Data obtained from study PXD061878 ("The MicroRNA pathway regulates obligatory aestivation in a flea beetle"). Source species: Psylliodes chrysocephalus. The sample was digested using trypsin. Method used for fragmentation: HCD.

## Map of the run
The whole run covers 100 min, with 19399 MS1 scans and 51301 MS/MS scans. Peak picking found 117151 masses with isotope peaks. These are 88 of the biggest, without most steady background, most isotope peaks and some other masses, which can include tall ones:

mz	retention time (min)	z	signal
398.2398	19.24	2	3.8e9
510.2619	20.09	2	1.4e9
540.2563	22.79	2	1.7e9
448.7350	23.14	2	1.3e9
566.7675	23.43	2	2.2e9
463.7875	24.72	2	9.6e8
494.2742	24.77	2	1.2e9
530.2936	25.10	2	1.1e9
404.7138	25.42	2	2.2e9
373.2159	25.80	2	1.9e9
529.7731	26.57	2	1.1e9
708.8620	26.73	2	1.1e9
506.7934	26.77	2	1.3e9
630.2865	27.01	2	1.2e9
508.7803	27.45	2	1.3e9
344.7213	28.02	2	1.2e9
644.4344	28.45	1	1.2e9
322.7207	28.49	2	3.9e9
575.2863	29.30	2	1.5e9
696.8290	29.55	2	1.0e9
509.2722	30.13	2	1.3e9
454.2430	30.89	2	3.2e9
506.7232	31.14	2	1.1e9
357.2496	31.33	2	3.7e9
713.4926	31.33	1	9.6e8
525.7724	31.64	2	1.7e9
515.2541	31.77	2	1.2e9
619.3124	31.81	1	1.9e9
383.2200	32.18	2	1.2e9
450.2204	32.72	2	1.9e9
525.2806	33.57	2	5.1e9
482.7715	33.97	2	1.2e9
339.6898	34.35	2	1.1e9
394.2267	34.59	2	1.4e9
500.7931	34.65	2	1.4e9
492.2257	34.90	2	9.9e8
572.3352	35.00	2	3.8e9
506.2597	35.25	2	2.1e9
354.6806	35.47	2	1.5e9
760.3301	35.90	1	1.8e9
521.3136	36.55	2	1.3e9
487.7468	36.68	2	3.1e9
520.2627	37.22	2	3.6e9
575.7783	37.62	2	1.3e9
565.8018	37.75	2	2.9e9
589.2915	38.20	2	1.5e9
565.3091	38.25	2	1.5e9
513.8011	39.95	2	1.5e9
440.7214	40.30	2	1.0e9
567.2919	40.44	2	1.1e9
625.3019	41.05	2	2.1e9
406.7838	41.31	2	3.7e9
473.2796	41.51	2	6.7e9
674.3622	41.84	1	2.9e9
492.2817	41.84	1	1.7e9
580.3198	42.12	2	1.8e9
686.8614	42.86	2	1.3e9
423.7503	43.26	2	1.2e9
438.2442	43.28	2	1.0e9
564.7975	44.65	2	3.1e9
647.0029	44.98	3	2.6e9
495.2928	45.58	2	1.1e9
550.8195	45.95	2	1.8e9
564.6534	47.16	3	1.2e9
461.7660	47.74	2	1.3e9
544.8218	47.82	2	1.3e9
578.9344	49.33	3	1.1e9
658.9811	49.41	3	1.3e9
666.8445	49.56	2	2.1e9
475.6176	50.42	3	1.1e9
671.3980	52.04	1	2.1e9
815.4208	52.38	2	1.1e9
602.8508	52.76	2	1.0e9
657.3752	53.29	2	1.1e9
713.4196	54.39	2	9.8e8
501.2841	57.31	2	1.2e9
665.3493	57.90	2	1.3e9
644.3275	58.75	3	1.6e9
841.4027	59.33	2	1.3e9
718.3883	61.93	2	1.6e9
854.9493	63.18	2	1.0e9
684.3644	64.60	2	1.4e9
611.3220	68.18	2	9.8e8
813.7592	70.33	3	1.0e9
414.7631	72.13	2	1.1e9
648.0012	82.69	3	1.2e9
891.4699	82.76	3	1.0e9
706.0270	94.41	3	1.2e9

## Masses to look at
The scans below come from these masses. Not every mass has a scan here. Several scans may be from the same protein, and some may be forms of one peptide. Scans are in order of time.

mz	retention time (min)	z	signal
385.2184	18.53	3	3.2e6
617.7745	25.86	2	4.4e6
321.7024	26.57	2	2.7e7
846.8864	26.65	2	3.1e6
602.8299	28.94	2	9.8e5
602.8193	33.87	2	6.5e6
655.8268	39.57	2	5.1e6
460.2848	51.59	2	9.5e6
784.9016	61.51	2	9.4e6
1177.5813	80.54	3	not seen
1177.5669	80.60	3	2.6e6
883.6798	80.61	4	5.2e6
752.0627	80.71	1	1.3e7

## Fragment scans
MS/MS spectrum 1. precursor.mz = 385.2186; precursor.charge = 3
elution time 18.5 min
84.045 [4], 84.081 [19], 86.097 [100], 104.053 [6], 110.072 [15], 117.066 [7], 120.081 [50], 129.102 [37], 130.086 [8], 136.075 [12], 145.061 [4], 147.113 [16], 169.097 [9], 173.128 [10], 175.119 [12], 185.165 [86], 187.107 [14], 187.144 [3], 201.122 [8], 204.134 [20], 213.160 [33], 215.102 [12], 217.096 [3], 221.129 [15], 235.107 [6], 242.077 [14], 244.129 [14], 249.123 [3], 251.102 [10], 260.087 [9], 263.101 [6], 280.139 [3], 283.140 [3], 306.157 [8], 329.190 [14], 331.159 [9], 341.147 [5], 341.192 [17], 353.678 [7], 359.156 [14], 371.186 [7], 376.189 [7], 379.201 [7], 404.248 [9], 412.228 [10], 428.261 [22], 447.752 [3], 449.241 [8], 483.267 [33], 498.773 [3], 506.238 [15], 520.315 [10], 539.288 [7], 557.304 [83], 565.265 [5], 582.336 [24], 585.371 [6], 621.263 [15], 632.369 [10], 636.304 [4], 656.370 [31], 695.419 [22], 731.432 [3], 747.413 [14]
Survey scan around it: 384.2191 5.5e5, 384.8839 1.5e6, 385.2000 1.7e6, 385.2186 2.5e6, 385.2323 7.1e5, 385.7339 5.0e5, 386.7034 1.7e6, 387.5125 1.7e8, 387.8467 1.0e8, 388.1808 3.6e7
Ranked matches: {"VDSGVLVAAHGK isolated at M+1": "99%"}
Matched peaks: Imm-K-NH3 at 84.08, Imm-L/I at 86.10, Imm-H at 110.07, y1-H2O at 129.10, y1-NH3 at 130.09, y1 at 147.11, a2 at 187.11, y2 at 204.13, b2 at 215.10, int. DSG-H2O at 242.08, int. SGV at 244.13, int. DSG at 260.09, int. AAH at 280.14, a4 at 331.16, b4-H2O at 341.15, y3 at 341.19, b4 at 359.16, y4 at 412.23, y5 at 483.27, y6 at 582.34, y7 at 695.42

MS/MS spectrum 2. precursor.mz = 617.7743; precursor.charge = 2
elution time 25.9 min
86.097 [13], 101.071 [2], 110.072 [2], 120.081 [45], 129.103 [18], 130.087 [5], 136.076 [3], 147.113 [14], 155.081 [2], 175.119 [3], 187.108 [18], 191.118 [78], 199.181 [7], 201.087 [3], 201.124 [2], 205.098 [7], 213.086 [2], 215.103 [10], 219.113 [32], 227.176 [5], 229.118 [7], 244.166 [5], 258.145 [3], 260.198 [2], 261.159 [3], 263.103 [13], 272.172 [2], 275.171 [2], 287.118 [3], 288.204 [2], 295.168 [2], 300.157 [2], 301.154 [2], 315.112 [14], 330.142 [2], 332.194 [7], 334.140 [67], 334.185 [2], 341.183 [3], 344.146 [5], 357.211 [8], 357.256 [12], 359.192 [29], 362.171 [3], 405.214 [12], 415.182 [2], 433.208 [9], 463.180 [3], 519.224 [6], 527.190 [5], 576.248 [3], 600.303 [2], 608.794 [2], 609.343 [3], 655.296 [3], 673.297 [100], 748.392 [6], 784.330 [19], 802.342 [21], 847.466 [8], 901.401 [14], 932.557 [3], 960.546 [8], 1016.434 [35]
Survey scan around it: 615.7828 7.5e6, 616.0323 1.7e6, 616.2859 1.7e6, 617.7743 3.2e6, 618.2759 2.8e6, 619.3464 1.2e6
Ranked matches: {"AFDVEPGC[Carbamidomethyl]PDK": "99%"}
Matched peaks: Imm-F at 120.08, y1-H2O at 129.10, y1-NH3 at 130.09, y1 at 147.11, int. PG at 155.08, int. DV-CO at 187.11, a2 at 191.12, int. VE-CO at 201.12, int. PD at 213.09, int. DV at 215.10, b2 at 219.11, int. VE at 229.12, int. FD at 263.10, int. PGC[Carbamidomethyl] at 315.11, b3 at 334.14, y3-H2O at 341.18, int. DVE at 344.15, y3 at 359.19, int. FDV at 362.17, a4 at 405.21, b4 at 433.21, y4 at 519.22, int. PGC[Carbamidomethyl]PD at 527.19, y5 at 576.25, y6 at 673.30, y7-H2O at 784.33, y7 at 802.34, y8 at 901.40, y9 at 1016.43

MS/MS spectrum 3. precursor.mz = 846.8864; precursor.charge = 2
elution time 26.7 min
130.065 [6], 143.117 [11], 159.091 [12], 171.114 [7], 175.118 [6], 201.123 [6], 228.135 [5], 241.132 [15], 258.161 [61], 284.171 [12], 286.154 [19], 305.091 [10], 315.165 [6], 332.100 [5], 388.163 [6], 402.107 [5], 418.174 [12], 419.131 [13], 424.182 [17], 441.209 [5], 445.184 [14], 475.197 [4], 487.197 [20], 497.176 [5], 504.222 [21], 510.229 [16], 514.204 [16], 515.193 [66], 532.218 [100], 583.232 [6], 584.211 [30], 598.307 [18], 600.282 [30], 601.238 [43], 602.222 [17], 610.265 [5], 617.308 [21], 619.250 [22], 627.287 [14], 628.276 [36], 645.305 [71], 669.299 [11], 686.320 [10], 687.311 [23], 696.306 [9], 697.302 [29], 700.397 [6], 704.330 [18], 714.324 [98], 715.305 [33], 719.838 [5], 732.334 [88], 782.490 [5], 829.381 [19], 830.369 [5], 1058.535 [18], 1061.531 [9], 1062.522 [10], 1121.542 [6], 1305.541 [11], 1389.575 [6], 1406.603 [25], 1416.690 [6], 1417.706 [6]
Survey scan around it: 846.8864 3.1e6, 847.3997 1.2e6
Ranked matches: {"WVTSNNYNDGAWHK isolated at M+1": "50%"}
Matched peaks: Imm-W at 159.09, a2 at 258.16, y2 at 284.17, b2 at 286.15, y5 at 598.31, y6-NH3 at 696.31, y12-NH3 at 1389.58, y12 at 1406.60

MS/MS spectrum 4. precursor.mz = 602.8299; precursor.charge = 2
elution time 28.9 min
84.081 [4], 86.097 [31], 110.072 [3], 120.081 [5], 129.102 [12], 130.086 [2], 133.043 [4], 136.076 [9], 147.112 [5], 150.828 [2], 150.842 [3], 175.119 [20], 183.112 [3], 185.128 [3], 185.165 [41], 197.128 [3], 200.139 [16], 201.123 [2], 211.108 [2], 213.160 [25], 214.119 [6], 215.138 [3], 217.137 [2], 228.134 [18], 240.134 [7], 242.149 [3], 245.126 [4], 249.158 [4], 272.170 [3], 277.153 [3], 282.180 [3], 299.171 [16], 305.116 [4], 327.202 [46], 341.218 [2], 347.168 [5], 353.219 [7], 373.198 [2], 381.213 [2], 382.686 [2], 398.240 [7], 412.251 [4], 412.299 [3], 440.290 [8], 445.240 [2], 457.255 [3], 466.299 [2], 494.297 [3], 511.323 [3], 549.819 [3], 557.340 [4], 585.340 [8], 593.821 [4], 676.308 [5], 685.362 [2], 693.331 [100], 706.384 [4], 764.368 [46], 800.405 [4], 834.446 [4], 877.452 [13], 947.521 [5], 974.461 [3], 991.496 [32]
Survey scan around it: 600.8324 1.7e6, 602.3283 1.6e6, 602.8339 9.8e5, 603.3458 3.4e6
Ranked matches: {"LVNLAPSNGYR isolated at M+1": "99%"}
Matched peaks: Imm-L/I at 86.10, Imm-Y at 136.08, y1 at 175.12, int. LA at 185.13, a2 at 185.17, int. NL-CO at 200.14, b2 at 213.16, int. VN at 214.12, int. NL at 228.13, int. LAP at 282.18, int. NLA at 299.17, b3 at 327.20, y6²⁺ at 347.17, y7²⁺ at 382.69, int. VNLA at 398.24, b4 at 440.29, b5-NH3 at 494.30, b5 at 511.32, y6-NH3 at 676.31, y6 at 693.33, y7 at 764.37, y8 at 877.45, y9-NH3 at 974.46, y9 at 991.50

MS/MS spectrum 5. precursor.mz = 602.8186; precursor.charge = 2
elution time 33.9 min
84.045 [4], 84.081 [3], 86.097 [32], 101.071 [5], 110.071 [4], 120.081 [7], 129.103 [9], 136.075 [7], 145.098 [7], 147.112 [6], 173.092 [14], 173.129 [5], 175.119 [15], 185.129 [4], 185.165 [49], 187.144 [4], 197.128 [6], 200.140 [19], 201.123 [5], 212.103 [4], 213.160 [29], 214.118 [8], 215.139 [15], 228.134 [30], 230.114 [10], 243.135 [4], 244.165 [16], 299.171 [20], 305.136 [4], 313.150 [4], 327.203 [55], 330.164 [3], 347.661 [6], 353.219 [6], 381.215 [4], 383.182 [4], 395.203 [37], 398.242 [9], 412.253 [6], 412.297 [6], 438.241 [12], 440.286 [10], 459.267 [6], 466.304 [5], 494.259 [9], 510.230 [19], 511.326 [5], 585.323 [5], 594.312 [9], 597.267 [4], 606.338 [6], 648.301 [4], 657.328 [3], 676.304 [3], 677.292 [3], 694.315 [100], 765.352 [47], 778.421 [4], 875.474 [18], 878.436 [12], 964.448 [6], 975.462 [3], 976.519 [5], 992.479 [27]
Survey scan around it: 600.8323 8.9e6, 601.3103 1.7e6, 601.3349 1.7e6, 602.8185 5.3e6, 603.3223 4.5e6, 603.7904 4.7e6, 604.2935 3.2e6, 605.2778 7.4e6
Ranked matches: {"LVNLAPSN[Deamidated]GYR": "99%"}
Matched peaks: Imm-L/I at 86.10, Imm-Y at 136.08, y1 at 175.12, int. LA at 185.13, a2 at 185.17, int. NL-CO at 200.14, b2 at 213.16, int. VN at 214.12, int. NL at 228.13, int. NLA at 299.17, b3 at 327.20, y6²⁺ at 347.66, y7²⁺ at 383.18, y3 at 395.20, int. VNLA at 398.24, b4 at 440.29, y4 at 510.23, b5 at 511.33, prec-NH3²⁺ at 594.31, y5 at 597.27, y6-H2O at 676.30, y6-NH3 at 677.29, y6 at 694.32, y7 at 765.35, y8 at 878.44, y9 at 992.48

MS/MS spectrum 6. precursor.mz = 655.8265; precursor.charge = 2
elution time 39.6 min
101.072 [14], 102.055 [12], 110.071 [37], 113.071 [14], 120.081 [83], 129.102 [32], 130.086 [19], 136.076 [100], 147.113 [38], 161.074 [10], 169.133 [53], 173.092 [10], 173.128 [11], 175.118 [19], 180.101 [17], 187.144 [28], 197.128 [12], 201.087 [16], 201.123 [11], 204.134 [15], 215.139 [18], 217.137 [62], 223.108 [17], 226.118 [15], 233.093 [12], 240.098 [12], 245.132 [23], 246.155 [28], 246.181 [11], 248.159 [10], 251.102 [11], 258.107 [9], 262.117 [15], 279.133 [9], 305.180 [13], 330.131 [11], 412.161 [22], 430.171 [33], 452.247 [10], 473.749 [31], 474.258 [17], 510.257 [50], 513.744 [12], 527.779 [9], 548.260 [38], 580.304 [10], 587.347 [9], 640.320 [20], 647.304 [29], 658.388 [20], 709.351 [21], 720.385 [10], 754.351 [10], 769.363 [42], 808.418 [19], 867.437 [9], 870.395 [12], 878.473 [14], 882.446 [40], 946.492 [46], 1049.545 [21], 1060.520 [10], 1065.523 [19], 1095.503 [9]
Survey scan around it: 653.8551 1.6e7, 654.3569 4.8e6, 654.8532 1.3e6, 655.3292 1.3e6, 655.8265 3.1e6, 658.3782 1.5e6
Ranked matches: {"FNGNGYAILDAR": "90%"}
Matched peaks: Imm-F at 120.08, Imm-Y at 136.08, y1 at 175.12, y2 at 246.16, b2 at 262.12, y4 at 474.26, y5 at 587.35, prec-NH3²⁺ at 647.30, y6 at 658.39, y8 at 878.47, y10 at 1049.55
Further peaks fit a co-eluting peptide: LMEQVEQFTGK, charge 2, m/z 655.33; its peaks: y1 at 147.11, y2 at 204.13, b2 at 245.13, y3 at 305.18, y4 at 452.25, y5 at 580.30, y6 at 709.35, y7 at 808.42, y9 at 1065.52

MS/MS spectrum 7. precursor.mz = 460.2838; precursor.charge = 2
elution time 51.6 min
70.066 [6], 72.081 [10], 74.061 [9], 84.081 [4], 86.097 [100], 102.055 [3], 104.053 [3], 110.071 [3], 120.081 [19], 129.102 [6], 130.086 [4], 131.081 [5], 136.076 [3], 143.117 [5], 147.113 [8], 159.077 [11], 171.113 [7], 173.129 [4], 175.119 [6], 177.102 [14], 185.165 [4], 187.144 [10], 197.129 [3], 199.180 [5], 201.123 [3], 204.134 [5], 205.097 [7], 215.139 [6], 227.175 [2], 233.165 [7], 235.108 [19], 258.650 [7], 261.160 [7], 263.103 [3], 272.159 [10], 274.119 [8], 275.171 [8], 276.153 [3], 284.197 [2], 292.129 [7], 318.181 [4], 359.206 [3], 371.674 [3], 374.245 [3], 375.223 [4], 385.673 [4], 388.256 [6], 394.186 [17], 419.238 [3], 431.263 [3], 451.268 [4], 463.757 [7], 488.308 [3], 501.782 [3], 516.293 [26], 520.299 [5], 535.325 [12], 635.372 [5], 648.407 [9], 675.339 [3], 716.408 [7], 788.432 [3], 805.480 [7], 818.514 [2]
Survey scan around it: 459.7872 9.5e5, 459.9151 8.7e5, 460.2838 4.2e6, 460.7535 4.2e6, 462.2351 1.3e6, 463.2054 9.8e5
Ranked matches: {"TGLLFLAGK": "99%"}
Matched peaks: a1 at 74.06, Imm-K-NH3 at 84.08, Imm-L/I at 86.10, Imm-F at 120.08, y1-H2O at 129.10, y1-NH3 at 130.09, a2 at 131.08, int. GL-CO at 143.12, y1 at 147.11, b2 at 159.08, int. GL at 171.11, int. LL-CO at 199.18, y2 at 204.13, int. LL at 227.18, int. LF-CO at 233.17, int. LF at 261.16, b3 at 272.16, y3 at 275.17, int. GLL at 284.20, int. LLF at 374.25, y4 at 388.26, int. GLLF at 431.26, y5 at 535.33, y6 at 648.41, y8 at 818.51

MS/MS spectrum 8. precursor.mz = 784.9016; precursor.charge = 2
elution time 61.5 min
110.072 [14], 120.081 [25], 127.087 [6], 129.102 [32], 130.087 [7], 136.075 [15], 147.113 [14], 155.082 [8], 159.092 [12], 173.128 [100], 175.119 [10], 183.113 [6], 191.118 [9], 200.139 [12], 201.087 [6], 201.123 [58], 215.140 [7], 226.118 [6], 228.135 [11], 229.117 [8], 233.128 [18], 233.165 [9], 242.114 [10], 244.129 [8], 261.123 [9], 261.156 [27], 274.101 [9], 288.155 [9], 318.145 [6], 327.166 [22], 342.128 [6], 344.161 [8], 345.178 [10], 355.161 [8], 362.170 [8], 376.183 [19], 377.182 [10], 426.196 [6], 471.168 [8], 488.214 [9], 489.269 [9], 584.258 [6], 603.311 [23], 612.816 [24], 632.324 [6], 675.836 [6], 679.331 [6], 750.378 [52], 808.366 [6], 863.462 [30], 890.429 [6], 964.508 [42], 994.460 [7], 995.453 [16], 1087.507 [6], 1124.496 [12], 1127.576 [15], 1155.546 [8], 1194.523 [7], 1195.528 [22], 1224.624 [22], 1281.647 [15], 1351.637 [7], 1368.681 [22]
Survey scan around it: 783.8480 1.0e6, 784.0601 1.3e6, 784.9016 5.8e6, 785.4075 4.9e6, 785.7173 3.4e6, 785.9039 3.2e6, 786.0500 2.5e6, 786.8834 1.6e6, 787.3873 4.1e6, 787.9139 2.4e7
Ranked matches: {"SLSGPYTIFNLDNK": "99%"}
Matched peaks: Imm-F at 120.08, int. GP-CO at 127.09, y1-H2O at 129.10, y1-NH3 at 130.09, Imm-Y at 136.08, y1 at 147.11, int. GP at 155.08, a2 at 173.13, b2-H2O at 183.11, int. NL-CO at 200.14, b2 at 201.12, int. TI at 215.14, int. NL at 228.14, int. LD at 229.12, int. PY-CO at 233.13, int. SGP at 242.11, y2-NH3 at 244.13, int. PY at 261.12, y2 at 261.16, b3 at 288.16, int. GPY at 318.15, b4-H2O at 327.17, int. PYT-H2O at 344.16, b4 at 345.18, int. PYT at 362.17, y3 at 376.18, y4 at 489.27, y5 at 603.31, y10²⁺ at 612.82, y11-H2O²⁺ at 632.32, y12-H2O²⁺ at 675.84, y6 at 750.38, y7 at 863.46, y8 at 964.51, y9 at 1127.58, y10 at 1224.62, y11 at 1281.65, y12 at 1368.68

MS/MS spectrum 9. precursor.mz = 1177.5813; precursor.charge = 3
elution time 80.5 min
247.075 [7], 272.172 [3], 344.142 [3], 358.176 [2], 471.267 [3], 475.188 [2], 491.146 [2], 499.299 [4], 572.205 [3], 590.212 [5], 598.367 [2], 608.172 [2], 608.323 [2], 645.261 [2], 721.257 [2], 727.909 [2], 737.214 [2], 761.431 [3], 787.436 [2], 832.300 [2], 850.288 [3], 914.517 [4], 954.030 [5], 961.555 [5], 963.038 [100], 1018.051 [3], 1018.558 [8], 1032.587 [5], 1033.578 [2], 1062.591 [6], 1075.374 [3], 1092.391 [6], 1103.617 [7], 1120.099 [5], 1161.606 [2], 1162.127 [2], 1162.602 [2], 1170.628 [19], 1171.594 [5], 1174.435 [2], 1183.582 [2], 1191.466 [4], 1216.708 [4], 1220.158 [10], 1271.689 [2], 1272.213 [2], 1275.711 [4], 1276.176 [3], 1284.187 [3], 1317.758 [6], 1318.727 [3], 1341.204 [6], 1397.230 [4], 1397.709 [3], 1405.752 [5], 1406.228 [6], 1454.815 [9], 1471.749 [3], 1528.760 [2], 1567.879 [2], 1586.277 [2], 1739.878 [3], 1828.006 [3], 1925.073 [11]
Ranked matches: {"MDIDDMENQVTDAQPPYIHTLAASLYVGGLPR": "90%"}
Matched peaks: b2 at 247.08, y2 at 272.17, int. PPY at 358.18, b4 at 475.19, int. DDME at 491.15, y5 at 499.30, b5-H2O at 572.21, b5 at 590.21, y6 at 598.37, int. PPYIH at 608.32, b6 at 721.26, y14²⁺ at 727.91, y7 at 761.43, b7 at 850.29, y17²⁺ at 914.52, y18-H2O²⁺ at 954.03, y9 at 961.56, y18²⁺ at 963.04, y19-H2O²⁺ at 1018.05, y19-NH3²⁺ at 1018.56, y10 at 1032.59, y20²⁺ at 1062.59, b9-NH3 at 1075.37, b9 at 1092.39, y11 at 1103.62, y21²⁺ at 1120.10, y22-H2O²⁺ at 1161.61, y22-NH3²⁺ at 1162.13, y22²⁺ at 1170.63, b10-NH3 at 1174.44, b10 at 1191.47, y12 at 1216.71, y23²⁺ at 1220.16, y24²⁺ at 1284.19, y13 at 1317.76, y25²⁺ at 1341.20, y26-NH3²⁺ at 1397.23, y14 at 1454.82, y28²⁺ at 1528.76, y15 at 1567.88, y29²⁺ at 1586.28, y17 at 1828.01, y18 at 1925.07

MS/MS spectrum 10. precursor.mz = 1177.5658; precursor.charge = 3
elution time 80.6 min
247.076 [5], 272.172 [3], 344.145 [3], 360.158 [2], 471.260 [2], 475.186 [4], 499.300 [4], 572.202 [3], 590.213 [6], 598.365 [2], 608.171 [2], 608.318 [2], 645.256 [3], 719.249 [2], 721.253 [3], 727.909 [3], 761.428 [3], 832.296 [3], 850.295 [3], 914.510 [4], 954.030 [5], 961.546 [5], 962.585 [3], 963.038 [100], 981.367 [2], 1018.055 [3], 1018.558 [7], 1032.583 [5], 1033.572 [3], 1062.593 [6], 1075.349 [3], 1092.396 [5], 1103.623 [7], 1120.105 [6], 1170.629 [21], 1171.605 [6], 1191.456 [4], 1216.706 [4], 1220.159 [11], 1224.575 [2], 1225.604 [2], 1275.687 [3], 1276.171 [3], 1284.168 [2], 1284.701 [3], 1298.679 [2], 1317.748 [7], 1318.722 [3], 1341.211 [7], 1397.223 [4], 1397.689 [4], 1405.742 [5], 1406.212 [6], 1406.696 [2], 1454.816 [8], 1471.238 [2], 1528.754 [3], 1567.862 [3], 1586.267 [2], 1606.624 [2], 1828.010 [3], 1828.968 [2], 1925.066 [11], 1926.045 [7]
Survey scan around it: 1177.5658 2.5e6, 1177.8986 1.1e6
The same precursor as scan 9 and at about the same time. The peaks in common include scan 9's y20²⁺, y21²⁺, y22²⁺, y23²⁺, y24²⁺, y25²⁺, y28²⁺ and y29²⁺.
Ranked matches: {"MDIDDMENQVTDAQPPYIHTLAASLYVGGLPR": "99%"}
Matched peaks: b2 at 247.08, y2 at 272.17, int. DID at 344.15, b3 at 360.16, int. PPYI at 471.26, b4 at 475.19, y5 at 499.30, b5-H2O at 572.20, b5 at 590.21, y6 at 598.37, int. PPYIH at 608.32, b6 at 721.25, y14²⁺ at 727.91, y7 at 761.43, b7-H2O at 832.30, b7 at 850.30, y17²⁺ at 914.51, y18-H2O²⁺ at 954.03, y9 at 961.55, y18²⁺ at 963.04, y19-H2O²⁺ at 1018.06, y19-NH3²⁺ at 1018.56, y10 at 1032.58, y20²⁺ at 1062.59, b9 at 1092.40, y11 at 1103.62, y21²⁺ at 1120.11, y22²⁺ at 1170.63, b10 at 1191.46, y12 at 1216.71, y23²⁺ at 1220.16, y24-NH3²⁺ at 1275.69, y24²⁺ at 1284.17, y13 at 1317.75, y25²⁺ at 1341.21, y26-NH3²⁺ at 1397.22, y26²⁺ at 1405.74, y14 at 1454.82, y27²⁺ at 1471.24, y28²⁺ at 1528.75, y29²⁺ at 1586.27, b14 at 1606.62, y17 at 1828.01, y18 at 1925.07

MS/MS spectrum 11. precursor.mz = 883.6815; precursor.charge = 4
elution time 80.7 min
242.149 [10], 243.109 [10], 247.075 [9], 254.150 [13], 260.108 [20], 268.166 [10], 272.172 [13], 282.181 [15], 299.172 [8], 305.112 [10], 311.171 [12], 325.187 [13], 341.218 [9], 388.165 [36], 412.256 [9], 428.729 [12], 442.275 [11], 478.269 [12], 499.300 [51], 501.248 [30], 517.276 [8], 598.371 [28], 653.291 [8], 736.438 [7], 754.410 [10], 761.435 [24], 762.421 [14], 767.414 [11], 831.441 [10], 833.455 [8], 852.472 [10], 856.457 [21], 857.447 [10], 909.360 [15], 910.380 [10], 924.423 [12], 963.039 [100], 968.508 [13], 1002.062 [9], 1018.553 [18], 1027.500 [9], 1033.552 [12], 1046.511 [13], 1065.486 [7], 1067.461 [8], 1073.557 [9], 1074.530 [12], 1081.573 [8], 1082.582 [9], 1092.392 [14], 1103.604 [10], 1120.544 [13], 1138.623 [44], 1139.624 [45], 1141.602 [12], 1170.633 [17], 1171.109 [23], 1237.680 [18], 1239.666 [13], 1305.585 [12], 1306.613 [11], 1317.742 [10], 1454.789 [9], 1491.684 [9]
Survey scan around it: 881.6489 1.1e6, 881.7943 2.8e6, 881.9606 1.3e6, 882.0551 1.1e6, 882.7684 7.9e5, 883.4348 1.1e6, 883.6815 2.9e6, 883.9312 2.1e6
Ranked matches: {"MDIDDMENQVTDAQPPYIHTLAASLYVGGLPR isolated at M+1": "90%"}
Matched peaks: b2 at 247.08, int. GLP at 268.17, y2 at 272.17, int. GGLP at 325.19, y4 at 442.28, y5 at 499.30, y6 at 598.37, y7 at 761.44, y24³⁺ at 856.46, y18²⁺ at 963.04, y19-NH3²⁺ at 1018.55, b9 at 1092.39, y11 at 1103.60, y22²⁺ at 1170.63, y13 at 1317.74, y14 at 1454.79

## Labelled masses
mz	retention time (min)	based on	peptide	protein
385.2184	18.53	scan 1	VDSGVLVAAHGK isolated at M+1	Laminin G domain-containing protein (A0A9P0GJJ8)
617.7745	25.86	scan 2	AFDVEPGC[Carbamidomethyl]PDK	Laminin G domain-containing protein (A0A9P0GJJ8)
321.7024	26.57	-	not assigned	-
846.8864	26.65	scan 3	WVTSNNYNDGAWHK isolated at M+1 (uncertain)	Laminin G domain-containing protein (A0A9P0GJJ8), if the peptide is right
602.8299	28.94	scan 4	LVNLAPSNGYR isolated at M+1	Laminin G domain-containing protein (A0A9P0GJJ8)
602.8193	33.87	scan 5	LVNLAPSN[Deamidated]GYR	Laminin G domain-containing protein (A0A9P0GJJ8)
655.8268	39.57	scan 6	FNGNGYAILDAR	Laminin G domain-containing protein (A0A9P0GJJ8)
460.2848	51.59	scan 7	TGLLFLAGK	Laminin G domain-containing protein (A0A9P0GJJ8)
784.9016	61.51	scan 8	SLSGPYTIFNLDNK	Laminin G domain-containing protein (A0A9P0GJJ8)
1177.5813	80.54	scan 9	MDIDDMENQVTDAQPPYIHTLAASLYVGGLPR	Laminin G domain-containing protein (A0A9P0GJJ8)
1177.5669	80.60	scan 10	MDIDDMENQVTDAQPPYIHTLAASLYVGGLPR	Laminin G domain-containing protein (A0A9P0GJJ8)
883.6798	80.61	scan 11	MDIDDMENQVTDAQPPYIHTLAASLYVGGLPR isolated at M+1	Laminin G domain-containing protein (A0A9P0GJJ8)
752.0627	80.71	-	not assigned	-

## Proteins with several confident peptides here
- Scans 1, 2, 4, 5, 6, 7, 8, 9, 10 and 11: 7 peptides of Laminin G domain-containing protein (PSYICH_LOCUS15766, A0A9P0GJJ8). These scans cover residues 28-41, 100-122, 142-150, 268-278, 374-405 and 776-787 of its 2135 residues. Scan 3 may belong here too.